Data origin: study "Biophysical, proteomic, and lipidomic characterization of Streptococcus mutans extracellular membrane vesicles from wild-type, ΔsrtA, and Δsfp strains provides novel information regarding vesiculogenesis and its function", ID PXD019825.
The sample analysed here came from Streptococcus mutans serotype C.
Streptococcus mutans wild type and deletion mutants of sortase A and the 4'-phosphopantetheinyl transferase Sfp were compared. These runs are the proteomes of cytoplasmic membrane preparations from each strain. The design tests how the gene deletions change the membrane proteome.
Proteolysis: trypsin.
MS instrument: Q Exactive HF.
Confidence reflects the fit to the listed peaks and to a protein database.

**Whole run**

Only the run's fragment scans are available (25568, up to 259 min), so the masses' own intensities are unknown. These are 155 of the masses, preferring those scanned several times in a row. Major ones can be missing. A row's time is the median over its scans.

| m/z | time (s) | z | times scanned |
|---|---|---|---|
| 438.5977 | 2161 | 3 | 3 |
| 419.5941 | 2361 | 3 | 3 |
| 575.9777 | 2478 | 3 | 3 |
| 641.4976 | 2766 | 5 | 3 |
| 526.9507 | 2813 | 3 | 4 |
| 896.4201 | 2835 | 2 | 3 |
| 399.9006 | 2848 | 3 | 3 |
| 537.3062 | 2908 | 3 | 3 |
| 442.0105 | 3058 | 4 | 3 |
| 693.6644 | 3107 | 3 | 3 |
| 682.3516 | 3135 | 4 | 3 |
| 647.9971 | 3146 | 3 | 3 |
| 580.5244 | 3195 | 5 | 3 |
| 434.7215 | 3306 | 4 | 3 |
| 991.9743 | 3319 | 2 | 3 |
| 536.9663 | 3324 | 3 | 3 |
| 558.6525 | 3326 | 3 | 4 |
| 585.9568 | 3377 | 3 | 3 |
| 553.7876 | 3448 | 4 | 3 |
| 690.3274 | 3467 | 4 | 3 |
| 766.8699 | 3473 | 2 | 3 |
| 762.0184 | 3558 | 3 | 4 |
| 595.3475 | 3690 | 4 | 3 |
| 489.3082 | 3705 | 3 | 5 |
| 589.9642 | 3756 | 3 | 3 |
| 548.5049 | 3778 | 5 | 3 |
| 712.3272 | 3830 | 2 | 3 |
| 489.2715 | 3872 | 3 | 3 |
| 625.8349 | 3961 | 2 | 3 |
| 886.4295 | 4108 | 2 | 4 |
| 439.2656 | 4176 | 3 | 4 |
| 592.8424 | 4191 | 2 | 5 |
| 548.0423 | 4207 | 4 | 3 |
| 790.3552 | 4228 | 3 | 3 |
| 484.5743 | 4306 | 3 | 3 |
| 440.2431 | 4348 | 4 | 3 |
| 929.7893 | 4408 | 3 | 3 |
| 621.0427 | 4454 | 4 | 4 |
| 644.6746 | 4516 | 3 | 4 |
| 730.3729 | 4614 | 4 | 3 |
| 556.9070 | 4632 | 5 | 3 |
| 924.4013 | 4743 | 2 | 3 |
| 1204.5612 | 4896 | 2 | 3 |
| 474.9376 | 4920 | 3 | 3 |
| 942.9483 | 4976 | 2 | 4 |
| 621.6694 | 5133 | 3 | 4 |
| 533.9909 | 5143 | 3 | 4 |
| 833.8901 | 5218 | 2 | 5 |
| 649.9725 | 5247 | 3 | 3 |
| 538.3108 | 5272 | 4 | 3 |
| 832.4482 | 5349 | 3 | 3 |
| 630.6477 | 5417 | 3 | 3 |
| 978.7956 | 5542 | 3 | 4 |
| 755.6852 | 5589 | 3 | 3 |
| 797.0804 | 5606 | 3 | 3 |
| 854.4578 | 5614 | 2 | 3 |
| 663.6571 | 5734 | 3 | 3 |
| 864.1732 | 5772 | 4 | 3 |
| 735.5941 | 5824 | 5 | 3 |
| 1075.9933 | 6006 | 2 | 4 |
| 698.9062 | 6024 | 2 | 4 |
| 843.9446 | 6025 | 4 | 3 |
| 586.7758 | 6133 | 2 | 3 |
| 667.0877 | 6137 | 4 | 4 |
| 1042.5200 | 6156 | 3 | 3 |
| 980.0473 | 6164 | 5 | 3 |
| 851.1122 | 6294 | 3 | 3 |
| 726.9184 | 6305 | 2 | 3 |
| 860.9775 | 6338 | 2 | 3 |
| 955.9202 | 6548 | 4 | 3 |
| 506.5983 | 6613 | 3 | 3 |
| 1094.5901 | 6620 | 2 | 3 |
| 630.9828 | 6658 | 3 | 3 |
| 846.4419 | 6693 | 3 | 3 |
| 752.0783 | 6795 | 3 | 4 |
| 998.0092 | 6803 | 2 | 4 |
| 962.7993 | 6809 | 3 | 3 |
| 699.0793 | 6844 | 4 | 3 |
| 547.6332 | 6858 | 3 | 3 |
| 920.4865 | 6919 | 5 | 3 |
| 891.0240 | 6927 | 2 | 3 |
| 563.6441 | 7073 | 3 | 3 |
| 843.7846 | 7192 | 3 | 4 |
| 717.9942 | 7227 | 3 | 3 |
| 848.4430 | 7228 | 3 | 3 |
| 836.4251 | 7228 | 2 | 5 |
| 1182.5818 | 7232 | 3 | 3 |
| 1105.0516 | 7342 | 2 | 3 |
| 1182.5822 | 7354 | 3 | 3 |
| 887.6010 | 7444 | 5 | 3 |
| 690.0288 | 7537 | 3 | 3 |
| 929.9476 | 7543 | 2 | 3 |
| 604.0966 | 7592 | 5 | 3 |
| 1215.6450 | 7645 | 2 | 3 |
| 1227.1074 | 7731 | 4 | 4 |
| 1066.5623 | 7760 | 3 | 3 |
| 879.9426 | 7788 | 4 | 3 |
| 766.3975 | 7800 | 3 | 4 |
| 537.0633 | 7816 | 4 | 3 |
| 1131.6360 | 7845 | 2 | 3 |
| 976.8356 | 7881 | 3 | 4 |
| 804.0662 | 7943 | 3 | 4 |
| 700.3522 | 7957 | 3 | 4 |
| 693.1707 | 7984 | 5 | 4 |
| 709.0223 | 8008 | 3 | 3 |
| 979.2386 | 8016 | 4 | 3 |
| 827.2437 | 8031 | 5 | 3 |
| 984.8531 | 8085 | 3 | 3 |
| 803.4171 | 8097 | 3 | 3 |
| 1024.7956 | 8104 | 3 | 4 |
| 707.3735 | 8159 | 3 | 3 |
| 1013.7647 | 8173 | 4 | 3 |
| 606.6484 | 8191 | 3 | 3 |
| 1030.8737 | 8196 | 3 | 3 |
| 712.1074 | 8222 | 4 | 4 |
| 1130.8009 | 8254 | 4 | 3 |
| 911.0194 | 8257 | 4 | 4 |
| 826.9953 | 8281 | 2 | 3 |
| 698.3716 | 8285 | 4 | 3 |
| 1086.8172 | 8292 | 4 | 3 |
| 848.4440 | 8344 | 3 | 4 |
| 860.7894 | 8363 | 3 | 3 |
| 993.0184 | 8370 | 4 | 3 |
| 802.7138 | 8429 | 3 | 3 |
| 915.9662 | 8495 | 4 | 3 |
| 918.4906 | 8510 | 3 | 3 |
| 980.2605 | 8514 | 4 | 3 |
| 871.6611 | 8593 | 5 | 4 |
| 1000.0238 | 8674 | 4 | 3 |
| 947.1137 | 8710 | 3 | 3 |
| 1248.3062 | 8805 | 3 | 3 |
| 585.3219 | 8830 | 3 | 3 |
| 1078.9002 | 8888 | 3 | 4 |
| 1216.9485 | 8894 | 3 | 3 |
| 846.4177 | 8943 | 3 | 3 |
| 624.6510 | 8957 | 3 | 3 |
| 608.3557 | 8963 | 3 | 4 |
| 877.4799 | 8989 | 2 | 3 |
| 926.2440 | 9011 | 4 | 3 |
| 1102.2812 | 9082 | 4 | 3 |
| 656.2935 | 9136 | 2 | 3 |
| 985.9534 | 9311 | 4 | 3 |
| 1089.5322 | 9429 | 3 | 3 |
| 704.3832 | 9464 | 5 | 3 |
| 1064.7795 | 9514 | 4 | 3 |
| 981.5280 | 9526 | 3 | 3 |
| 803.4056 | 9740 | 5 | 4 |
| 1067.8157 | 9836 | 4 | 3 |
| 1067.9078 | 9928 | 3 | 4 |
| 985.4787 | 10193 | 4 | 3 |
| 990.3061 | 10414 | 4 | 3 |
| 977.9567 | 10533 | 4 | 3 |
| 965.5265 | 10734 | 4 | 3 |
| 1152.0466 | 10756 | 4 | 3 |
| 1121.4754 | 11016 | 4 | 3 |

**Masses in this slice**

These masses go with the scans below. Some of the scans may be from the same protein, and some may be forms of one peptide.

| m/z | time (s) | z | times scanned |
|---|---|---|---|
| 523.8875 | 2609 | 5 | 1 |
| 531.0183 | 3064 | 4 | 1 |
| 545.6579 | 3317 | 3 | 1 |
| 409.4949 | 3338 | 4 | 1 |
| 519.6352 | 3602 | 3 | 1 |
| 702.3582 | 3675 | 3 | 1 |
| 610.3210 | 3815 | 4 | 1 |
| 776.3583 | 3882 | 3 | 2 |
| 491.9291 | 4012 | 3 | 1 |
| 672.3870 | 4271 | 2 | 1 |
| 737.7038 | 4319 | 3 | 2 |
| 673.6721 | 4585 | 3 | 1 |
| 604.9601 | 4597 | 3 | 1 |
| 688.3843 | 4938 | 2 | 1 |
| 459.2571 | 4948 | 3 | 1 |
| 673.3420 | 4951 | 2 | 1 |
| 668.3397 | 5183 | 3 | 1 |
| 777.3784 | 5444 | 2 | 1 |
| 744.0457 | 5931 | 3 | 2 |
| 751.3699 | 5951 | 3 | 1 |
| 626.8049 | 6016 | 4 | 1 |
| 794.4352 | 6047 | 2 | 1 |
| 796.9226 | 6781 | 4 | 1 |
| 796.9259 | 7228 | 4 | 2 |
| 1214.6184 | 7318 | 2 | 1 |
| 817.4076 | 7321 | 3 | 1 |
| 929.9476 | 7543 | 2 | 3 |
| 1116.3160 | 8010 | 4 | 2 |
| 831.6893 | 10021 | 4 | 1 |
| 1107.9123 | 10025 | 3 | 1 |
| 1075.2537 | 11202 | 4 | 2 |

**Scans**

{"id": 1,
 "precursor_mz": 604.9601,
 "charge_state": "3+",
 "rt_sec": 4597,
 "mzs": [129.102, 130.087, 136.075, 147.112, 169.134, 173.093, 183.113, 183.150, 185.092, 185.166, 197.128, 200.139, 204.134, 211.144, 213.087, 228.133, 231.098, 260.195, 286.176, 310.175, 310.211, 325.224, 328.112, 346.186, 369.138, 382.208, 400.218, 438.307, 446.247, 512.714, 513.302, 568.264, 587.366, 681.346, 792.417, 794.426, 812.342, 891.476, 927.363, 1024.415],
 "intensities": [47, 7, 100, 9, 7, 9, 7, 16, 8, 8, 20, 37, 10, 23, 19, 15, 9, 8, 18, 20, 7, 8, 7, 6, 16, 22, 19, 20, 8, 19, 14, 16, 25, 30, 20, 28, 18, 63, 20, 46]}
Ion assignments: {"y1 +K": 147.112, "y2 +G": 204.134, "y7": 812.342, "y8 +D": 927.363, "y9 +P": 1024.415, "y9(2+)": 512.714, "b2 +NI": 228.133, "b4 +TA": 400.218, "b5 +I": 513.302, "y1-H2O": 129.102, "y1-NH3": 130.087, "b4-H2O": 382.208, "a2": 200.139, "TA internal": 173.093, "PD-CO internal": 185.092, "PD internal": 213.087, "ITA internal": 286.176, "PDD internal": 328.112, "immonium Y": 136.075}
Assignment: NITAILYPDDSNYEGK
Assignment confidence: very strong
From: Alpha-1,4 glucan phosphorylase (IGS65_001035, A0AAX1K3M9)

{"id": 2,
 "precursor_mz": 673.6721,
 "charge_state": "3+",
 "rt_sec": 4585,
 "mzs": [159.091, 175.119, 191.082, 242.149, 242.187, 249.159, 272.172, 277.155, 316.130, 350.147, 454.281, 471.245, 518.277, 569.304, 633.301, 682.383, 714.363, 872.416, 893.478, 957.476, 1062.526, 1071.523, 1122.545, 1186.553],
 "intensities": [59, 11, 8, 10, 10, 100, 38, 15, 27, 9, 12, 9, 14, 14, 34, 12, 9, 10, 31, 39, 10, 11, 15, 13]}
Ion assignments: {"y1 +R": 175.119, "y2 +P": 272.172, "y4 +M(ox)V": 518.277, "y5 +D": 633.301, "y8 +PNL": 957.476, "y9 +N": 1071.523, "y10 +D": 1186.553, "y12(2+) +LK": 714.363, "b2 +LY": 277.155, "b8": 1062.526, "y5-CH4SO": 569.304, "y8-CH4SO": 893.478, "a2": 249.159, "LK internal": 242.187, "WE internal": 316.130, "YW internal": 350.147, "immonium W": 159.091}
Assignment: LYWELKDNPNLDM(ox)VPR
Assignment confidence: very strong
From: Alpha-1,4 glucan phosphorylase (IGS65_001035, A0AAX1K3M9)

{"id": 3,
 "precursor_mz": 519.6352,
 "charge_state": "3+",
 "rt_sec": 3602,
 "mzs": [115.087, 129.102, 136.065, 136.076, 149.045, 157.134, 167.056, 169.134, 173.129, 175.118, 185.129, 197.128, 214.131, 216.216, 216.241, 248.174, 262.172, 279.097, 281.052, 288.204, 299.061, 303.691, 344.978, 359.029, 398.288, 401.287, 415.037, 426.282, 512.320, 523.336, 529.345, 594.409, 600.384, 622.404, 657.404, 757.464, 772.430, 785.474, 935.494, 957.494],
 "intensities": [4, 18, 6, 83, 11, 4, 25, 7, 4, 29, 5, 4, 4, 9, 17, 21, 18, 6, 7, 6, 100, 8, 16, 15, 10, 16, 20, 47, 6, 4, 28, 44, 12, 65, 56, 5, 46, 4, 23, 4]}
Ion assignments: {"y1 +R": 175.118, "y2 +L": 288.204, "y3 +I": 401.287, "y4 +Q": 529.345, "y5 +A": 600.384, "y6 +G": 657.404, "y7 +D": 772.430, "y8 +Y": 935.494, "b2 +GR": 214.131, "b4 +IV": 426.282, "b5 +P": 523.336, "b5(2+)": 262.172, "b6 +V": 622.404, "b7 +Y": 785.474, "y4-NH3": 512.320, "a4": 398.288, "a6": 594.409, "VP-CO internal": 169.134, "VP internal": 197.128, "YD internal": 279.097, "immonium Y": 136.076}
Assignment: GRIVPVYDGAQILR
Assignment confidence: very strong
From: Alpha-1,4 glucan phosphorylase (IGS65_001035, A0AAX1K3M9)

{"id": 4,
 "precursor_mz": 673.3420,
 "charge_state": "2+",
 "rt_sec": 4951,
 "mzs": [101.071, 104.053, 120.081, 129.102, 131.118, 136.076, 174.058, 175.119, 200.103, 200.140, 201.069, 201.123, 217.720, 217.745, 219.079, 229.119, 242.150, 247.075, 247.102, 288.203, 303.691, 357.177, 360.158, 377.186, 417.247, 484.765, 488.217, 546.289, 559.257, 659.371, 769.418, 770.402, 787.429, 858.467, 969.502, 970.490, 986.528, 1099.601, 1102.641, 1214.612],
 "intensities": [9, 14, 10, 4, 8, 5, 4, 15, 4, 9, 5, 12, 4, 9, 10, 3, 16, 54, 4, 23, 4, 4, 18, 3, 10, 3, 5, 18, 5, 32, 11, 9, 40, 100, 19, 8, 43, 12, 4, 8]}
Ion assignments: {"y1 +R": 175.119, "y2 +L": 288.203, "y3 +E": 417.247, "y4 +E": 546.289, "y5 +L": 659.371, "y6 +Q": 787.429, "y7 +A": 858.467, "y8 +Q": 986.528, "y9 +L": 1099.601, "b2 +MD": 247.075, "b3 +L": 360.158, "b4 +Q": 488.217, "b5 +A": 559.257, "y6-H2O": 769.418, "y6-NH3": 770.402, "y8-NH3": 969.502, "y8-H2O(2+)": 484.765, "a2": 219.079, "QA internal": 200.103, "DL-CO internal": 201.123, "DL internal": 229.119, "LQ internal": 242.150, "DLQ internal": 357.177, "immonium Q": 101.071, "immonium M": 104.053}
Assignment: MDLQAQLEELR
Assignment confidence: very strong
From: Phenylalanine--tRNA ligase alpha subunit (pheS, Q8CWX1)

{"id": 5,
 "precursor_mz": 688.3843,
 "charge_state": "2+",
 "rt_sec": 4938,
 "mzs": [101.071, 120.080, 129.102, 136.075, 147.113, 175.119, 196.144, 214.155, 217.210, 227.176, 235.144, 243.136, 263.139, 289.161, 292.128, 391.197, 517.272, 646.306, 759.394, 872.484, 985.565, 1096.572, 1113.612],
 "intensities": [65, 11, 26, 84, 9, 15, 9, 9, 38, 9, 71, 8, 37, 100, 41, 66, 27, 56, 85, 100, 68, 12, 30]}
Ion assignments: {"y1 +R": 175.119, "y2 +N": 289.161, "y4 +ID": 517.272, "y6 +LE": 759.394, "y7 +I": 872.484, "y8 +I": 985.565, "b2 +VY": 263.139, "b3 +Q": 391.197, "a2": 235.144, "II internal": 227.176, "YQ internal": 292.128, "immonium Q": 101.071, "immonium Y": 136.075}
Assignment: VYQIILEIDNR
Assignment confidence: very strong
From: Alpha-1,4 glucan phosphorylase (IGS65_001035, A0AAX1K3M9)

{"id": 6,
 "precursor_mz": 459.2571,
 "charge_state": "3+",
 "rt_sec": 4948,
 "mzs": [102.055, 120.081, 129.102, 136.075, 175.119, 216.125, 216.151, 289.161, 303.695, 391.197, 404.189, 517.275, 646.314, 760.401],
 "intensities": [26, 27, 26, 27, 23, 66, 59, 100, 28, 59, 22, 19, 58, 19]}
The same neutral mass as scan 5, at another charge and at about the same time. The peaks in common include that scan's b3, y1, y2 and y4.
Ion assignments: {"y1 +R": 175.119, "y2 +N": 289.161, "y3 +D": 404.189, "y4 +I": 517.275, "y5 +E": 646.314, "b3 +VYQ": 391.197, "immonium E": 102.055, "immonium Y": 136.075}
Assignment: VYQIILEIDNR
Assignment confidence: very strong
From: Alpha-1,4 glucan phosphorylase (IGS65_001035, A0AAX1K3M9)

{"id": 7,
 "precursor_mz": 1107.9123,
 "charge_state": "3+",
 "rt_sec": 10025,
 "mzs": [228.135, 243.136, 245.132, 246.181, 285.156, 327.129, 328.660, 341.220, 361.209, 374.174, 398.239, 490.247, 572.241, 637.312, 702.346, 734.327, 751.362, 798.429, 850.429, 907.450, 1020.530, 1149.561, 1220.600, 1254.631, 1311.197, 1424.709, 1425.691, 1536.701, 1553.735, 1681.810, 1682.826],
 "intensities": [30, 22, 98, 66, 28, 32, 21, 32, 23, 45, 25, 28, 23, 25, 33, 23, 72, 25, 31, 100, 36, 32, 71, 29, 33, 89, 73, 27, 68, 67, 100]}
Ion assignments: {"y2 +VK": 246.181, "y3 +D": 361.209, "y4 +E": 490.247, "y5 +F": 637.312, "y6 +N": 751.362, "y7 +V": 850.429, "y8 +G": 907.450, "y9 +L": 1020.530, "y10 +E": 1149.561, "y11 +A": 1220.600, "y13 +GF": 1424.709, "y14 +E": 1553.735, "y15 +K": 1681.810, "b2 +ML": 245.132, "b3 +E": 374.174, "b6 +TNL": 702.346, "y6-NH3": 734.327, "y14-NH3": 1536.701, "b5-NH3": 572.241, "NL internal": 228.135, "NLG internal": 285.156, "NLL internal": 341.220, "LNLG internal": 398.239, "y15 M+1": 1682.826}
Assignment: MLETNLLNLGILDTVKEGFAELGVNFEDVK
Assignment confidence: very strong
From: Alpha-1,4 glucan phosphorylase (IGS65_001035, A0AAX1K3M9)

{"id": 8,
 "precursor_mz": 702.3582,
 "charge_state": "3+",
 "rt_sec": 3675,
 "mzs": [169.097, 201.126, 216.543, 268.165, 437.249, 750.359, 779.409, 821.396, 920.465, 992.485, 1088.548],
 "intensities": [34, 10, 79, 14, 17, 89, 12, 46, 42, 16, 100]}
Ion assignments: {"y6": 750.359, "y7 +A": 821.396, "y8 +V": 920.465, "y10 +PA": 1088.548, "b2 +IS": 201.126, "b4 +VH": 437.249, "b7 +IND": 779.409, "PA internal": 169.097, "PAV internal": 268.165}
Assignment: ISVHINDTHPAVAPAEFMR
Assignment confidence: strong
From: Alpha-1,4 glucan phosphorylase (IGS65_001035, A0AAX1K3M9)

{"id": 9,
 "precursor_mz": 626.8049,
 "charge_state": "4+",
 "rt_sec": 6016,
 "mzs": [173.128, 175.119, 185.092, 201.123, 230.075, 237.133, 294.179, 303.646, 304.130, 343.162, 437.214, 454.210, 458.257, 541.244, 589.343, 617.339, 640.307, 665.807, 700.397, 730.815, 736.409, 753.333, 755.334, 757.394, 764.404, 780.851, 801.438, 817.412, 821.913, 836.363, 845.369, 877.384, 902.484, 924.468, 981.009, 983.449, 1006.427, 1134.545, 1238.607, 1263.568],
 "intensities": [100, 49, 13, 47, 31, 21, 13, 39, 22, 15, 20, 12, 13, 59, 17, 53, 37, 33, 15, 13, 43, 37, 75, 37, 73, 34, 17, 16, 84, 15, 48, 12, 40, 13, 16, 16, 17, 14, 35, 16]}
Ion assignments: {"y2 +FK": 294.179, "y3 +C(cam)": 454.210, "y4 +S": 541.244, "y5 +V": 640.307, "y6 +D": 755.334, "y8 +EV": 983.449, "b5": 617.339, "b6 +F": 764.404, "b10": 1238.607, "b3-H2O(2+)": 175.119, "a5": 589.343, "a6": 736.409}
Assignment: LRPSYFPFTEPSVEVDVSC(cam)FK
Assignment confidence: strong
From: Phenylalanine--tRNA ligase alpha subunit (pheS, Q8CWX1)

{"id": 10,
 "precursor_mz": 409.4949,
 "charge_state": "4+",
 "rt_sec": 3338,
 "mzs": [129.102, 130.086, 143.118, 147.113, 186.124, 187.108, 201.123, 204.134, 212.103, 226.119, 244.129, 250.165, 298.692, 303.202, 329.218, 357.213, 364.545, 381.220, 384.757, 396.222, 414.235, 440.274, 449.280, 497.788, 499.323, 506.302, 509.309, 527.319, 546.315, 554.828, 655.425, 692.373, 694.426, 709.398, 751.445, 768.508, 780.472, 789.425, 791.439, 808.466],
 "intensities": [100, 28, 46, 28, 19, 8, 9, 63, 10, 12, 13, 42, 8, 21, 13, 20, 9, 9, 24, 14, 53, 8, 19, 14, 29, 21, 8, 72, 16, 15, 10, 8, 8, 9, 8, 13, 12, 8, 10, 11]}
Ion assignments: {"y1 +K": 147.113, "y2 +G": 204.134, "y3 +V": 303.202, "y5 +PV": 499.323, "y5(2+)": 250.165, "y6 +R": 655.425, "y7 +L": 768.508, "y7(2+)": 384.757, "y8(2+) +E": 449.280, "y9(2+) +N": 506.302, "y10(2+) +P": 554.828, "b4": 414.235, "b5 +L": 527.319, "y1-H2O": 129.102, "y1-NH3": 130.086, "y2-H2O": 186.124, "y2-NH3": 187.108, "y8-H2O(2+)": 440.274, "y9-NH3(2+)": 497.788, "y10-NH3(2+)": 546.315, "y14-H2O(2+)": 780.472, "b4-H2O": 396.222, "b5-H2O": 509.309, "a2": 143.118, "PN internal": 212.103, "KD internal": 244.129, "LKD internal": 357.213}
Assignment: GLKDLPNELRPVVGK
Assignment confidence: very strong
From: Phenylalanine--tRNA ligase alpha subunit (pheS, Q8CWX1)

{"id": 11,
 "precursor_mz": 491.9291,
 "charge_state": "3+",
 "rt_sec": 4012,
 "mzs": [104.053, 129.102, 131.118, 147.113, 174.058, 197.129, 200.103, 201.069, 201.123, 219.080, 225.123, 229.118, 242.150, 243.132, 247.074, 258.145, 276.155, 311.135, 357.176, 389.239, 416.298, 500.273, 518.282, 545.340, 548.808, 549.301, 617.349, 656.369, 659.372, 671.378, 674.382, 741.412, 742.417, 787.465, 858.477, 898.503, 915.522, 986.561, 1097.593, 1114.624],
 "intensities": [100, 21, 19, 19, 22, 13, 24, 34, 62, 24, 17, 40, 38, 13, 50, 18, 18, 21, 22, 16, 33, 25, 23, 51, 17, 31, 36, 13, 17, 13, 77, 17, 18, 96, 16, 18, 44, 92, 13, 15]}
Relative to scan 4, this peptide measures about 128.10 Da heavier. Shared peaks include scan 4's b2. Shifted by that mass: that scan's y2 to 416.298 (y3 here), y3 to 545.340 (y4 here), y4 to 674.382 (y5 here), y5 to 787.465 (y6 here), y6 to 915.522 (y7 here).
Ion assignments: {"y1 +K": 147.113, "y3 +LR": 416.298, "y4 +E": 545.340, "y5 +E": 674.382, "y6 +L": 787.465, "y7 +Q": 915.522, "y8 +A": 986.561, "y9 +Q": 1114.624, "b2 +MD": 247.074, "y1-H2O": 129.102, "y5-H2O": 656.369, "y7-NH3": 898.503, "y9-NH3": 1097.593, "y9-H2O(2+)": 548.808, "y9-NH3(2+)": 549.301, "a2": 219.080, "QA internal": 200.103, "DL-CO internal": 201.123, "LE-H2O internal": 225.123, "DL internal": 229.118, "LQ internal": 242.150, "LE internal": 243.132, "DLQ internal": 357.176, "immonium M": 104.053}
Assignment: MDLQAQLEELRK
Assignment confidence: very strong
From: Phenylalanine--tRNA ligase alpha subunit (pheS, Q8CWX1)

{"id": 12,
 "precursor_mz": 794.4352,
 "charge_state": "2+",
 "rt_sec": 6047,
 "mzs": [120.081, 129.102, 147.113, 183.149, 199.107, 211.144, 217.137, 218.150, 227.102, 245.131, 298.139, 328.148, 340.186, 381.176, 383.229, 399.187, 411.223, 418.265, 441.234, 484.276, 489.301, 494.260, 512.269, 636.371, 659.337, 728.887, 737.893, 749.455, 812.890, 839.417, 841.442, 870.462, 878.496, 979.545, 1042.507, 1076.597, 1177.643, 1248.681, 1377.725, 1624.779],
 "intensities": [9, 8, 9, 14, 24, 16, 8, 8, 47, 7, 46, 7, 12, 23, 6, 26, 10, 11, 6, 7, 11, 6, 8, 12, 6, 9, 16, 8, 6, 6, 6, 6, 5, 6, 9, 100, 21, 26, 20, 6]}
Ion assignments: {"y1 +K": 147.113, "y2 +A": 218.150, "y4 +SL": 418.265, "y5 +A": 489.301, "y6 +F": 636.371, "y7 +L": 749.455, "y8 +E": 878.496, "y9 +T": 979.545, "y10 +P": 1076.597, "y11 +T": 1177.643, "y12 +A": 1248.681, "y13 +E": 1377.725, "y14(2+) +P": 737.893, "b2 +IP": 211.144, "b3 +E": 340.186, "b4 +A": 411.223, "b5 +T": 512.269, "b8 +PTE": 839.417, "y1-H2O": 129.102, "y14-H2O(2+)": 728.887, "b5-H2O": 494.260, "a2": 183.149, "a4": 383.229, "a5": 484.276, "TP internal": 199.107, "PE internal": 227.102, "PEA internal": 298.139, "PTE internal": 328.148, "PEAT internal": 399.187, "PTEL internal": 441.234, "PTELFA internal": 659.337, "immonium F": 120.081}
Assignment: IPEATPTELFASLAK
Assignment confidence: very strong
From: Alpha-1,4 glucan phosphorylase (IGS65_001035, A0AAX1K3M9)

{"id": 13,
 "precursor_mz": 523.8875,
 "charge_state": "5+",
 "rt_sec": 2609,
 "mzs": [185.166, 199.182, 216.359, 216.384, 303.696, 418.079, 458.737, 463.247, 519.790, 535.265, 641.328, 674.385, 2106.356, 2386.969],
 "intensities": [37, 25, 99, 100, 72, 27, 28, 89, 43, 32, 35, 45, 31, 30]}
Ion assignments: {"y7": 674.385, "y10(2+) +GGH": 463.247, "y11(2+) +I": 519.790, "a2": 185.166}
Assignment: IVKDNQIHM(ox)ANLAIIGGHSVNGVAK
Assignment confidence: weak
From: Alpha-1,4 glucan phosphorylase (IGS65_001035, A0AAX1K3M9), if the peptide is right

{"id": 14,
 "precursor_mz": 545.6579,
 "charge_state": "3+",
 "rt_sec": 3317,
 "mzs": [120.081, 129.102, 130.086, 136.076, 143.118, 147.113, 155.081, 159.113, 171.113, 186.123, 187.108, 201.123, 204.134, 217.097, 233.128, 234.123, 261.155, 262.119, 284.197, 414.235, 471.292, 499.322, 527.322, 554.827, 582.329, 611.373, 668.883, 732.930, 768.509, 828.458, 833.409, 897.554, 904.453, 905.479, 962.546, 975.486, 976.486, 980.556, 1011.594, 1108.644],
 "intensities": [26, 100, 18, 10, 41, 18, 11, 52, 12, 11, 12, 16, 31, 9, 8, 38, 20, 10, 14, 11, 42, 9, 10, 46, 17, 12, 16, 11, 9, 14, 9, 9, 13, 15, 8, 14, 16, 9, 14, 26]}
Same neutral mass as scan 10, in a different charge state and at about the same time. Recurring here: scan 10's b4, b5, y1, y2, y5, y7 and y10(2+).
Ion assignments: {"y1 +K": 147.113, "y2 +G": 204.134, "y5 +PVV": 499.322, "y7 +LR": 768.509, "y8 +E": 897.554, "y9 +N": 1011.594, "y10 +P": 1108.644, "y10(2+)": 554.827, "y11(2+) +L": 611.373, "y12(2+) +D": 668.883, "y13(2+) +K": 732.930, "b2 +GL": 171.113, "b4 +KD": 414.235, "b5 +L": 527.322, "y1-H2O": 129.102, "y1-NH3": 130.086, "y2-H2O": 186.123, "y2-NH3": 187.108, "a2": 143.118}
Assignment: GLKDLPNELRPVVGK
Assignment confidence: very strong
From: Phenylalanine--tRNA ligase alpha subunit (pheS, Q8CWX1)

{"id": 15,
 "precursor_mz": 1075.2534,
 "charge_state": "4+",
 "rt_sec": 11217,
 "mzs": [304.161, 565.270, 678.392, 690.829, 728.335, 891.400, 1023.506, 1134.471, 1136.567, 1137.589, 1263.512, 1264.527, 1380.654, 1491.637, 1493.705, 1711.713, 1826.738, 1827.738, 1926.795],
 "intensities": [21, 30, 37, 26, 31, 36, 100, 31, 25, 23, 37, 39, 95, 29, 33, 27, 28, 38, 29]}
Ion assignments: {"y2 +ER": 304.161, "y4 +NF": 565.270, "y5 +Y": 728.335, "y6 +Y": 891.400, "y8 +QD": 1134.471, "y9 +E": 1263.512, "y11 +EV": 1491.637, "y13 +GY": 1711.713, "y14 +D": 1826.738, "b6": 678.392, "b9 +SEE": 1023.506, "b10 +I": 1136.567, "b12 +ED": 1380.654, "b12(2+)": 690.829, "y21-NH3(2+)": 1264.527, "y14 M+1": 1827.738}
Assignment: HVLSQISEEIEDIFLGMGFQVVDGYEVEQDYYNFER
Assignment confidence: strong
From: Phenylalanine--tRNA ligase alpha subunit (pheS, Q8CWX1)

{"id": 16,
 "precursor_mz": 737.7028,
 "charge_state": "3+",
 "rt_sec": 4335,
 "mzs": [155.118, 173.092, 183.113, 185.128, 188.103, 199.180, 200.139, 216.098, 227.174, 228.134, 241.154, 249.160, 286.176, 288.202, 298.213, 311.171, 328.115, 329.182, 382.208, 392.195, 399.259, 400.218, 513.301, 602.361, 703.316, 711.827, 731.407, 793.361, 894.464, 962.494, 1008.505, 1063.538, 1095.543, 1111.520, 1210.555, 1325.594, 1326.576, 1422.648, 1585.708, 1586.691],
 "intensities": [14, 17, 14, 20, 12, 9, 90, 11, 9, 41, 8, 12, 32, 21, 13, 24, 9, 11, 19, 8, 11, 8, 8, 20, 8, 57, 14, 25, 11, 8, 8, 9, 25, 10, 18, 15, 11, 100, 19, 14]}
Relative to scan 1, the neutral mass is about 398.23 Da heavier. The peaks in common include scan 1's b2, b4 and b5. Shifted by that mass, divided by the ion's charge: scan 1's y2 to 602.361 (y5 here), y7 to 1210.555 (y10 here), y8 to 1325.594 (y11 here), y9 to 1422.648 (y12 here), y9(2+) to 711.827 (y12(2+) here).
Ion assignments: {"y2 +LR": 288.202, "y5 +GKE": 602.361, "y6 +E": 731.407, "y7 +Y": 894.464, "y8 +N": 1008.505, "y9 +S": 1095.543, "y10 +D": 1210.555, "y11 +D": 1325.594, "y12 +P": 1422.648, "y12(2+)": 711.827, "y13 +Y": 1585.708, "y13(2+)": 793.361, "b2 +NI": 228.134, "b3 +T": 329.182, "b4 +A": 400.218, "b5 +I": 513.301, "y12-NH3(2+)": 703.316, "b3-H2O": 311.171, "b4-H2O": 382.208, "a2": 200.139, "TA internal": 173.092, "AI internal": 185.128, "IL-CO internal": 199.180, "IL internal": 227.174, "ITA internal": 286.176, "AIL internal": 298.213, "PDD internal": 328.115, "ITAI internal": 399.259}
Assignment: NITAILYPDDSNYEGKELR
Assignment confidence: very strong
From: Alpha-1,4 glucan phosphorylase (IGS65_001035, A0AAX1K3M9)

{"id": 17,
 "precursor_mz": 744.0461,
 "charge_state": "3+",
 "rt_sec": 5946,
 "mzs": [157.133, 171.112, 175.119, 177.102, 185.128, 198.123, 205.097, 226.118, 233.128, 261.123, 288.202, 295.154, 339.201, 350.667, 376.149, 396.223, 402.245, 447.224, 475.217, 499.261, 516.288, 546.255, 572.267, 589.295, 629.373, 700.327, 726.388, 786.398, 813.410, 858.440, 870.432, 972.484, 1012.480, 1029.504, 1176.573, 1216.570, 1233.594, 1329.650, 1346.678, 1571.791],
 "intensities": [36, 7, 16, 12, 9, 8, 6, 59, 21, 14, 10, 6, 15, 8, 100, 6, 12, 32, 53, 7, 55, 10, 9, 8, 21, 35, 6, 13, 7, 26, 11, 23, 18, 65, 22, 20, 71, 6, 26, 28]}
Ion assignments: {"y1 +R": 175.119, "y2 +L": 288.202, "y3 +N": 402.245, "y4 +N": 516.288, "y5 +I": 629.373, "y7 +DN": 858.440, "y8 +N": 972.484, "y9 +G": 1029.504, "y10 +F": 1176.573, "y11 +G": 1233.594, "y12 +I": 1346.678, "y14 +PQ": 1571.791, "y14(2+)": 786.398, "b2 +AI": 185.128, "y4-NH3": 499.261, "y6-NH3": 726.388, "y9-NH3": 1012.480, "y11-NH3": 1216.570, "y12-NH3": 1329.650, "a2": 157.133, "IG internal": 171.112, "GF-CO internal": 177.102, "PQ-CO internal": 198.123, "GF internal": 205.097, "PQ internal": 226.118, "PY-CO internal": 233.128, "PY internal": 261.123, "PQI internal": 339.201, "PYD internal": 376.149, "PQIG internal": 396.223, "PYDV internal": 475.217, "PYDVP internal": 572.267, "PYDVPQ internal": 700.327}
Assignment: AIPYDVPQIGFGNDNINNLR
Assignment confidence: very strong
From: Alpha-1,4 glucan phosphorylase (IGS65_001035, A0AAX1K3M9)

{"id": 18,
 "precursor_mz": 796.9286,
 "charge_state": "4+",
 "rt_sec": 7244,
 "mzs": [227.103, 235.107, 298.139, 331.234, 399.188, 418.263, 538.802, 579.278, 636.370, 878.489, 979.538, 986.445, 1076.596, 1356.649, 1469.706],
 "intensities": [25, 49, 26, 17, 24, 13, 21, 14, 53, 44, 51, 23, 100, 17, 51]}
Compared with scan 12, the neutral mass is about 1596.83 Da heavier. Shared peaks include that scan's y4, y6, y8, y9 and y10.
Ion assignments: {"y3 +LAK": 331.234, "y4 +S": 418.263, "y6 +FA": 636.370, "y8 +EL": 878.489, "y9 +T": 979.538, "y10 +P": 1076.596, "y10(2+)": 538.802, "b8": 986.445, "b11 +EQL": 1356.649, "b12 +I": 1469.706, "a2": 235.107, "PE internal": 227.103, "PEA internal": 298.139, "PEAT internal": 399.188}
Assignment: DFKDTLHEEQLIKIPEATPTELFASLAK
Assignment confidence: strong
From: Alpha-1,4 glucan phosphorylase (IGS65_001035, A0AAX1K3M9)

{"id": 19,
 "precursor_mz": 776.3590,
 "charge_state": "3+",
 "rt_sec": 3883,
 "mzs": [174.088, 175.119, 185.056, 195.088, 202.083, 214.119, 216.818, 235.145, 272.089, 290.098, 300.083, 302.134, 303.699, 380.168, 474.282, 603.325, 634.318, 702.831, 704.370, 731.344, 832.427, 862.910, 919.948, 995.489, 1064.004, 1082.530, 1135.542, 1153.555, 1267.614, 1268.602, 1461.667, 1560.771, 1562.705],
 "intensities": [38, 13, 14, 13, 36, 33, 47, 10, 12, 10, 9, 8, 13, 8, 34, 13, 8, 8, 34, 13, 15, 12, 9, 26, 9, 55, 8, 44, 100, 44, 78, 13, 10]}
Ion assignments: {"y1 +R": 175.119, "y3 +WL": 474.282, "y4 +E": 603.325, "y5 +T": 704.370, "y6 +Q": 832.427, "y7 +Y": 995.489, "y8 +S": 1082.530, "y9 +A": 1153.555, "y10 +N": 1267.614, "y10(2+)": 634.318, "y11(2+) +H": 702.831, "y12 +G": 1461.667, "y12(2+)": 731.344, "y13 +V": 1560.771, "b2 +NS": 202.083, "y9-H2O": 1135.542, "b2-NH3": 185.056, "b3-NH3": 300.083, "a2": 174.088, "GH internal": 195.088, "SDS-H2O internal": 272.089, "SDS internal": 290.098, "GHNA internal": 380.168}
Assignment: NSDSSIYVGHNASYQTEWLR
Assignment confidence: very strong
From: ABC transporter permease (IGS65_002675, A0AAX1K3R7)

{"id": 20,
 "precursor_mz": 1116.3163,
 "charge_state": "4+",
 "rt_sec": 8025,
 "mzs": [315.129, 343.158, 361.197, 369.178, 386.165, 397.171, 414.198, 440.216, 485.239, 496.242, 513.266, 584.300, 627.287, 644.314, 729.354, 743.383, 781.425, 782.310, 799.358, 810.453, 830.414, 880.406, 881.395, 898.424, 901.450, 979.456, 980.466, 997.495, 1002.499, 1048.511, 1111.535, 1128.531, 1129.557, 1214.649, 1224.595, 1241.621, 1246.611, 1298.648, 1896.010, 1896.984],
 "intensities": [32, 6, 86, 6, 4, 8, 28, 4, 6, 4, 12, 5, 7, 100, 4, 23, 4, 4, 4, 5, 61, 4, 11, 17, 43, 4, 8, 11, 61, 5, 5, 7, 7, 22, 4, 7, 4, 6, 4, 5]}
Ion assignments: -
Assignment: none found

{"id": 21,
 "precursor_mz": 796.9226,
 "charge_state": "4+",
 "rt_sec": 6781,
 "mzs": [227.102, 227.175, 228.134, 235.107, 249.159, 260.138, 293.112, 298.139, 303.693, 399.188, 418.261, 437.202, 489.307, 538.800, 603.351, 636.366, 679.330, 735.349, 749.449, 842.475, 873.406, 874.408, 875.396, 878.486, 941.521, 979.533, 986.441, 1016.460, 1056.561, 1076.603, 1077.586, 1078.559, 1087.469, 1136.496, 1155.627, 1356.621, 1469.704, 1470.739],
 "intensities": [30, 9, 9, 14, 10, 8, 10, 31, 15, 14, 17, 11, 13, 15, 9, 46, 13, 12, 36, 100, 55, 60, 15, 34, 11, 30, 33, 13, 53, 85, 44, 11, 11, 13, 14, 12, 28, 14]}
Same precursor as scan 18, but 8 min earlier. Recurring here: that scan's b11, b12, y4, y6, y8, y9, y10 and y10(2+).
Ion assignments: {"y4": 418.261, "y5 +A": 489.307, "y6 +F": 636.366, "y7 +L": 749.449, "y8 +E": 878.486, "y9 +T": 979.533, "y10 +P": 1076.603, "y10(2+)": 538.800, "b8": 986.441, "b11 +EQL": 1356.621, "b12 +I": 1469.704, "b12(2+)": 735.349, "y21-H2O(2+)": 1155.627, "a2": 235.107, "PEA internal": 298.139}
Assignment: DFKDTLHEEQLIKIPEATPTELFASLAK
Assignment confidence: strong
From: Alpha-1,4 glucan phosphorylase (IGS65_001035, A0AAX1K3M9)

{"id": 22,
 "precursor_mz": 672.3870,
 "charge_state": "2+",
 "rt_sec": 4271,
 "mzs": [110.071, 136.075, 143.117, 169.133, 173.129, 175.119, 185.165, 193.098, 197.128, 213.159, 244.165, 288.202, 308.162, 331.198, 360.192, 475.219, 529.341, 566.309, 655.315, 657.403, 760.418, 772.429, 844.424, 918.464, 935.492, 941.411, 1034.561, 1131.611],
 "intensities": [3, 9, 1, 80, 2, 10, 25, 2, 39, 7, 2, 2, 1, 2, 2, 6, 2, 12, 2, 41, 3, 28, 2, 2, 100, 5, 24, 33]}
Against scan 3, the neutral mass is about 213.12 Da lighter. Shared peaks include scan 3's y1, y2, y4, y6, y7 and y8. Shifted by that mass: that scan's b4 to 213.159 (b2 here).
Ion assignments: {"y1 +R": 175.119, "y2 +L": 288.202, "y4 +QI": 529.341, "y6 +GA": 657.403, "y7 +D": 772.429, "y8 +Y": 935.492, "y9 +V": 1034.561, "y10 +P": 1131.611, "y10(2+)": 566.309, "b2 +IV": 213.159, "y8-NH3": 918.464, "a2": 185.165, "VP-CO internal": 169.133, "VP internal": 197.128, "PVY internal": 360.192, "PVYD internal": 475.219, "immonium Y": 136.075}
Assignment: IVPVYDGAQILR
Assignment confidence: very strong
From: Alpha-1,4 glucan phosphorylase (IGS65_001035, A0AAX1K3M9)
Probably co-isolated: LDFAHANDGISLTTQVSPK [z=3] - y2 244.165, y3 331.198, b6 655.315, y7 760.418, b9 941.411

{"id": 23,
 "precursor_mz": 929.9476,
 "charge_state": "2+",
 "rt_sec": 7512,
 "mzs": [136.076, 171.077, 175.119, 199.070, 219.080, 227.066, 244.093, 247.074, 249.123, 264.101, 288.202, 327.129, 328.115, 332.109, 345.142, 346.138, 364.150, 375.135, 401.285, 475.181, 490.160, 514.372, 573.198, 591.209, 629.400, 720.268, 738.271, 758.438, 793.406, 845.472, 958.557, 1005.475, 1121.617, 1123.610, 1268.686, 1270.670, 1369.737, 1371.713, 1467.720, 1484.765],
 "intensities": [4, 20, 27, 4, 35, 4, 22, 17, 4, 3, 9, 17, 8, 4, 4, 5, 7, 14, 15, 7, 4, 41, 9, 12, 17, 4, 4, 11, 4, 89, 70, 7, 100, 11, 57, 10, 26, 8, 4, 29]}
Ion assignments: {"y1 +R": 175.119, "y2 +L": 288.202, "y3 +L": 401.285, "y4 +I": 514.372, "y5 +D": 629.400, "y6 +E": 758.438, "y7 +S": 845.472, "y8 +I": 958.557, "y9 +Y": 1121.617, "y10 +F": 1268.686, "y11 +T": 1369.737, "y12 +D": 1484.765, "b2 +DM": 247.074, "b3 +Q": 375.135, "b4 +D": 490.160, "b5 +T": 591.209, "b6 +F": 738.271, "y12-NH3": 1467.720, "b5-H2O": 573.198, "b6-H2O": 720.268, "a2": 219.080, "QD internal": 244.093, "TF internal": 249.123, "QDT-H2O internal": 327.129, "SED internal": 332.109, "QDT internal": 345.142, "DTF-H2O internal": 346.138, "DTF internal": 364.150, "immonium Y": 136.076}
Assignment: DMQDTFYISEDILLR
Assignment confidence: very strong
From: Phenylalanine--tRNA ligase alpha subunit (pheS, Q8CWX1)

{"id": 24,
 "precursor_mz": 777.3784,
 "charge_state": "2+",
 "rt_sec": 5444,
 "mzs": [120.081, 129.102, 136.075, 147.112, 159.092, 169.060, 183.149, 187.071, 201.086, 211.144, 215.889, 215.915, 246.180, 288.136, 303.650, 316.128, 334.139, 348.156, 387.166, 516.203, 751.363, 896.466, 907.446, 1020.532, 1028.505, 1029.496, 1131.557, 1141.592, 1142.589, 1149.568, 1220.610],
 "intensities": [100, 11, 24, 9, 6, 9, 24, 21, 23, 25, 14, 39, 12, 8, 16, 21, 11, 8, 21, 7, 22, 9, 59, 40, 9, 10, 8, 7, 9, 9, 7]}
Compared with scan 7, this peptide measures about 1767.97 Da lighter. Recurring here: that scan's y2, y6, y8, y9, y10 and y11.
Ion assignments: {"y1 +K": 147.112, "y2 +V": 246.180, "y6": 751.363, "y8 +GV": 907.446, "y9 +L": 1020.532, "y10 +E": 1149.568, "y11 +A": 1220.610, "b2 +EG": 187.071, "b3 +F": 334.139, "y1-H2O": 129.102, "y10-H2O": 1131.557, "b2-H2O": 169.060, "b3-H2O": 316.128, "b4-H2O": 387.166, "b5-H2O": 516.203, "AE internal": 201.086, "FAE internal": 348.156, "immonium F": 120.081}
Assignment: EGFAELGVNFEDVK
Assignment confidence: very strong
From: Alpha-1,4 glucan phosphorylase (IGS65_001035, A0AAX1K3M9)

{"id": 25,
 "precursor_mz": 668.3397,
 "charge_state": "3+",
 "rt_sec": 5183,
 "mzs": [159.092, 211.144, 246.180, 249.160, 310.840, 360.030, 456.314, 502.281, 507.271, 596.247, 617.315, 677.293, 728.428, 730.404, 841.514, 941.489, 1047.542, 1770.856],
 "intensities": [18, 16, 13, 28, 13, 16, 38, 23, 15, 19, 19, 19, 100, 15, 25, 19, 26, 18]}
Against scan 2, the neutral mass is about 16.00 Da lighter. Moved by the same mass: scan 2's y4 to 502.281, y5 to 617.315, y8 to 941.489.
Ion assignments: {"y4": 502.281, "y5 +D": 617.315, "y6 +L": 730.404, "y8 +PN": 941.489, "a2": 249.160, "immonium W": 159.092}
Assignment: LYWELKDNPNLDMVPR
Assignment confidence: strong
From: Alpha-1,4 glucan phosphorylase (IGS65_001035, A0AAX1K3M9)

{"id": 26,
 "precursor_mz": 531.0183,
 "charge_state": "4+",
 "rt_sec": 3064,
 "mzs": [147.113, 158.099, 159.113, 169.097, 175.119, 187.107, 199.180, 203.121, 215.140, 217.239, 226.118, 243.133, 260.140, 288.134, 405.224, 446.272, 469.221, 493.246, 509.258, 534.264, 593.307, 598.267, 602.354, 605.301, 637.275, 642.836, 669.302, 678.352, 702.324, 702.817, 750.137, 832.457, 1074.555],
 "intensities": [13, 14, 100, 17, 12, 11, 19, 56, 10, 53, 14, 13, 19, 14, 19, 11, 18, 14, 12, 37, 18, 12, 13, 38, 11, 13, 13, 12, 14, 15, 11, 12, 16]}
Ion assignments: {"y1 +R": 175.119, "y3 +FM(ox)": 469.221, "y4 +E": 598.267, "y5 +A": 669.302, "b9(2+)": 509.258, "b11(2+) +PA": 593.307, "b12(2+) +V": 642.836, "b13(2+) +A": 678.352, "y3-CH4SO": 405.224, "y4-CH4SO": 534.264, "y5-CH4SO": 605.301}
Assignment: ISVHINDTHPAVAPAEFM(ox)R
Assignment confidence: strong
From: Alpha-1,4 glucan phosphorylase (IGS65_001035, A0AAX1K3M9)

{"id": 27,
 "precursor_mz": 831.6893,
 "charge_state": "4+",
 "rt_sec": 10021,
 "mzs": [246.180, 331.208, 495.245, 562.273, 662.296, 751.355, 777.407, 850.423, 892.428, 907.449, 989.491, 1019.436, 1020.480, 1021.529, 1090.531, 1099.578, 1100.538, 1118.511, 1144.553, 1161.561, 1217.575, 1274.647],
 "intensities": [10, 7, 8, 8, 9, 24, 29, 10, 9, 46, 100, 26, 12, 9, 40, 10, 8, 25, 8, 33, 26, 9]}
Ion assignments: {"y2 +VK": 246.180, "y6": 751.355, "y7 +V": 850.423, "y8 +G": 907.449, "b10": 1099.578}
Assignment: MLETNLLNLGILDTVKEGFAELGVNFEDVK at M+2
Assignment confidence: weak
From: Alpha-1,4 glucan phosphorylase (IGS65_001035, A0AAX1K3M9), if the peptide is right

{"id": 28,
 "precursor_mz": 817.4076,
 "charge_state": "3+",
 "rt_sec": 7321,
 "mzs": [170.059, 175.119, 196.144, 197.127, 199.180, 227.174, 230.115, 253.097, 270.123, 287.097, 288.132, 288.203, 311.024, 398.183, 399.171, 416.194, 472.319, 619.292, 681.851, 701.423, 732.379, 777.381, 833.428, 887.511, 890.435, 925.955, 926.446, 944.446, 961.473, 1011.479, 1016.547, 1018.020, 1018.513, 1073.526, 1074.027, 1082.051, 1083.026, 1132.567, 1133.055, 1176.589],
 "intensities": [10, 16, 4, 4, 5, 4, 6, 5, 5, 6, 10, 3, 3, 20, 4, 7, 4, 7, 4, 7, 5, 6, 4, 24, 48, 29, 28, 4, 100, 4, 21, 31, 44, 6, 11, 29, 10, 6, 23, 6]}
Ion assignments: {"y1 +R": 175.119, "y5": 619.292, "y6 +I": 732.379, "y7 +T": 833.428, "y8 +Q": 961.473, "y14(2+)": 777.381, "y16(2+) +PE": 890.435, "y17(2+) +A": 925.955, "y19(2+) +IA": 1018.020, "y20(2+) +Q": 1082.051, "y21(2+) +T": 1132.567, "b2 +WT": 288.132, "b3 +Q": 416.194, "y8-NH3": 944.446, "y20-NH3(2+)": 1073.526, "b2-H2O": 270.123, "b3-H2O": 398.183, "b3-NH3": 399.171, "TQ internal": 230.115, "y19(2+) M+1": 1018.513, "y20-NH3(2+) M+1": 1074.027}
Assignment: WTQIAAPELSAALDQTIGNSWR, carrying a sodium ion in place of a proton (+21.982 Da) at an undetermined site
Assignment confidence: strong
From: Alpha-1,4 glucan phosphorylase (IGS65_001035, A0AAX1K3M9)

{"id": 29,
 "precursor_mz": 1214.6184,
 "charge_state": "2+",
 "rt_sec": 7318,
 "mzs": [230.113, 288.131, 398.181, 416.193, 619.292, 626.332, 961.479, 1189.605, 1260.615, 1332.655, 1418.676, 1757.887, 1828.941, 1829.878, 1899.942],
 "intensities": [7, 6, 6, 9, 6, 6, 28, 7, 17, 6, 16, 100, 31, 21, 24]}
Against scan 28, this peptide measures about 21.98 Da lighter. Recurring here: that scan's b2, b3, y5 and y8.
Ion assignments: {"y5": 619.292, "y8 +QTI": 961.479, "y10 +LD": 1189.605, "y11 +A": 1260.615, "y13 +SA": 1418.676, "y16 +PEL": 1757.887, "y17 +A": 1828.941, "y18 +A": 1899.942, "b2 +WT": 288.131, "b3 +Q": 416.193, "b3-H2O": 398.181, "TQ internal": 230.113}
Assignment: WTQIAAPELSAALDQTIGNSWR
Assignment confidence: strong
From: Alpha-1,4 glucan phosphorylase (IGS65_001035, A0AAX1K3M9)

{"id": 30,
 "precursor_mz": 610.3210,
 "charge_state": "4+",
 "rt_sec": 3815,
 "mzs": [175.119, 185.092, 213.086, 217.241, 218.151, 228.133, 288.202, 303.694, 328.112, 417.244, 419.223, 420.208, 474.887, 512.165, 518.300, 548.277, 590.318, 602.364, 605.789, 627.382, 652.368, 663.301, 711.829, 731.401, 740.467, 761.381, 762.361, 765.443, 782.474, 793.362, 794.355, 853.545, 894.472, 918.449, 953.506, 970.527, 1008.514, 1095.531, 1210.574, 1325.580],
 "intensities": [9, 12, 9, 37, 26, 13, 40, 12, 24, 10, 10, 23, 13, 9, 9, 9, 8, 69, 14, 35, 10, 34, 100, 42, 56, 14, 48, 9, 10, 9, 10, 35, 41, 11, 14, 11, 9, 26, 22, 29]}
Compared with scan 16, this peptide measures about 227.17 Da heavier. Recurring here: scan 16's y6, y7, y8, y9, y10, y11, y12(2+) and y13(2+). Moved by the same mass: scan 16's b4 to 627.382 (b6 here), b5 to 740.467 (b7 here).
Ion assignments: {"y1 +R": 175.119, "y2 +L": 288.202, "y3 +E": 417.244, "y5 +GK": 602.364, "y6 +E": 731.401, "y7 +Y": 894.472, "y8 +N": 1008.514, "y9 +S": 1095.531, "y9(2+)": 548.277, "y10 +D": 1210.574, "y10(2+)": 605.789, "y11 +D": 1325.580, "y11(2+)": 663.301, "y12(2+) +P": 711.829, "y12(3+)": 474.887, "y13(2+) +Y": 793.362, "b6": 627.382, "b7 +I": 740.467, "b8 +L": 853.545, "PD-CO internal": 185.092, "PD internal": 213.086, "NI internal": 228.133, "PDD internal": 328.112}
Assignment: VKNITAILYPDDSNYEGKELR
Assignment confidence: very strong
From: Alpha-1,4 glucan phosphorylase (IGS65_001035, A0AAX1K3M9)

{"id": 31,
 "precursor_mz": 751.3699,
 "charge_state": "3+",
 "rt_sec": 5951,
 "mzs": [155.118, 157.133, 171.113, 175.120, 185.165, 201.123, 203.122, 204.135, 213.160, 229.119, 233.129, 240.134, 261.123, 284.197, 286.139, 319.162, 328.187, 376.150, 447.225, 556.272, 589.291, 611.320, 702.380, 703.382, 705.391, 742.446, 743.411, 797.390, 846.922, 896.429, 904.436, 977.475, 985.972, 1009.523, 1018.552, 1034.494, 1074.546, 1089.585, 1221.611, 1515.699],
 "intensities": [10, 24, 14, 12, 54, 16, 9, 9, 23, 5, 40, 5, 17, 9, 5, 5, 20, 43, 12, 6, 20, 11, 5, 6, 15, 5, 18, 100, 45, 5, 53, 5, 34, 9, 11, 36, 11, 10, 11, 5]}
Ion assignments: {"y1 +R": 175.120, "y6": 743.411, "y14(2+)": 797.390, "y15(2+) +V": 846.922, "y16(2+) +D": 904.436, "y17(2+) +Y": 985.972, "y18(2+) +P": 1034.494, "a2": 157.133, "IG internal": 171.113, "PY-CO internal": 233.129, "PY internal": 261.123, "PYD internal": 376.150}
Assignment: AIPYDVPQIGFGNDNINNLR plus a sodium ion in place of a proton (+21.982 Da), site not determined
Assignment confidence: weak
From: Alpha-1,4 glucan phosphorylase (IGS65_001035, A0AAX1K3M9), if the peptide is right

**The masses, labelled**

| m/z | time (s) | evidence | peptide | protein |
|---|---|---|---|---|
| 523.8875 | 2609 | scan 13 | IVKDNQIHM(ox)ANLAIIGGHSVNGVAK (uncertain) | Alpha-1,4 glucan phosphorylase (A0AAX1K3M9), if the peptide is right |
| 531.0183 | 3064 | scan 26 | ISVHINDTHPAVAPAEFM(ox)R | Alpha-1,4 glucan phosphorylase (A0AAX1K3M9) |
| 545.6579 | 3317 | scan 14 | GLKDLPNELRPVVGK | pheS |
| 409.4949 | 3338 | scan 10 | GLKDLPNELRPVVGK | pheS |
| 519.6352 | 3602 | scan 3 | GRIVPVYDGAQILR | Alpha-1,4 glucan phosphorylase (A0AAX1K3M9) |
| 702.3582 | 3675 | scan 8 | ISVHINDTHPAVAPAEFMR | Alpha-1,4 glucan phosphorylase (A0AAX1K3M9) |
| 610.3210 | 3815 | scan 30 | VKNITAILYPDDSNYEGKELR | Alpha-1,4 glucan phosphorylase (A0AAX1K3M9) |
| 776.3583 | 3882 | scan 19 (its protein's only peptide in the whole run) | NSDSSIYVGHNASYQTEWLR | ABC transporter permease (A0AAX1K3R7) (rests on one peptide) |
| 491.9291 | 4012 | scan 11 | MDLQAQLEELRK | pheS |
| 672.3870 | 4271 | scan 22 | IVPVYDGAQILR | Alpha-1,4 glucan phosphorylase (A0AAX1K3M9) |
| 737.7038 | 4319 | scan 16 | NITAILYPDDSNYEGKELR | Alpha-1,4 glucan phosphorylase (A0AAX1K3M9) |
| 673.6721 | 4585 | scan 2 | LYWELKDNPNLDM(ox)VPR | Alpha-1,4 glucan phosphorylase (A0AAX1K3M9) |
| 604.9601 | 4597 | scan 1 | NITAILYPDDSNYEGK | Alpha-1,4 glucan phosphorylase (A0AAX1K3M9) |
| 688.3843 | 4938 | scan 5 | VYQIILEIDNR | Alpha-1,4 glucan phosphorylase (A0AAX1K3M9) |
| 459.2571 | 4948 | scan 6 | VYQIILEIDNR | Alpha-1,4 glucan phosphorylase (A0AAX1K3M9) |
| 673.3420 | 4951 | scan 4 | MDLQAQLEELR | pheS |
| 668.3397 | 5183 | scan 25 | LYWELKDNPNLDMVPR | Alpha-1,4 glucan phosphorylase (A0AAX1K3M9) |
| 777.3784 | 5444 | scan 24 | EGFAELGVNFEDVK | Alpha-1,4 glucan phosphorylase (A0AAX1K3M9) |
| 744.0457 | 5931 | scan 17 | AIPYDVPQIGFGNDNINNLR | Alpha-1,4 glucan phosphorylase (A0AAX1K3M9) |
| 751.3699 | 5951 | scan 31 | AIPYDVPQIGFGNDNINNLR with a sodium ion in place of a proton (+21.982 Da) (unlocalised) (only a guess) | Alpha-1,4 glucan phosphorylase (A0AAX1K3M9), if the peptide is right |
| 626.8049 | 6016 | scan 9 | LRPSYFPFTEPSVEVDVSC(cam)FK | pheS |
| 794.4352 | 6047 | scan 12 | IPEATPTELFASLAK | Alpha-1,4 glucan phosphorylase (A0AAX1K3M9) |
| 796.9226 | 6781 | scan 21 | DFKDTLHEEQLIKIPEATPTELFASLAK | Alpha-1,4 glucan phosphorylase (A0AAX1K3M9) |
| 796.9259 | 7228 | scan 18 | DFKDTLHEEQLIKIPEATPTELFASLAK | Alpha-1,4 glucan phosphorylase (A0AAX1K3M9) |
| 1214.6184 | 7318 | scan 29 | WTQIAAPELSAALDQTIGNSWR | Alpha-1,4 glucan phosphorylase (A0AAX1K3M9) |
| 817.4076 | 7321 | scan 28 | WTQIAAPELSAALDQTIGNSWR with a sodium ion in place of a proton (+21.982 Da); the site is not settled | Alpha-1,4 glucan phosphorylase (A0AAX1K3M9) |
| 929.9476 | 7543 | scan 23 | DMQDTFYISEDILLR | pheS |
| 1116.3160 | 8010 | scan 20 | unlabelled | - |
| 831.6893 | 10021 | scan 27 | MLETNLLNLGILDTVKEGFAELGVNFEDVK at M+2 (uncertain) | Alpha-1,4 glucan phosphorylase (A0AAX1K3M9), if the peptide is right |
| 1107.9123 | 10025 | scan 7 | MLETNLLNLGILDTVKEGFAELGVNFEDVK | Alpha-1,4 glucan phosphorylase (A0AAX1K3M9) |
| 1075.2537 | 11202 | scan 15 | HVLSQISEEIEDIFLGMGFQVVDGYEVEQDYYNFER | pheS |

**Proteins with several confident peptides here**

- Scans 1, 2, 3, 5, 6, 7, 8, 12, 16, 17, 18, 21, 22, 24, 25, 26, 28, 29 and 30: 14 peptides of Alpha-1,4 glucan phosphorylase (IGS65_001035, A0AAX1K3M9). These scans cover residues 11-38, 75-104, 196-229, 252-272, 305-323, 371-381, 459-480 and 554-569 of its 798 residues. Scans 13, 27 and 31 may belong here too.
- Scans 4, 9, 10, 11, 14, 15 and 23: 6 peptides of Phenylalanine--tRNA ligase alpha subunit (pheS, Q8CWX1). These scans cover residues 1-12, 49-63, 112-147, 158-172 and 252-272 of its 347 residues.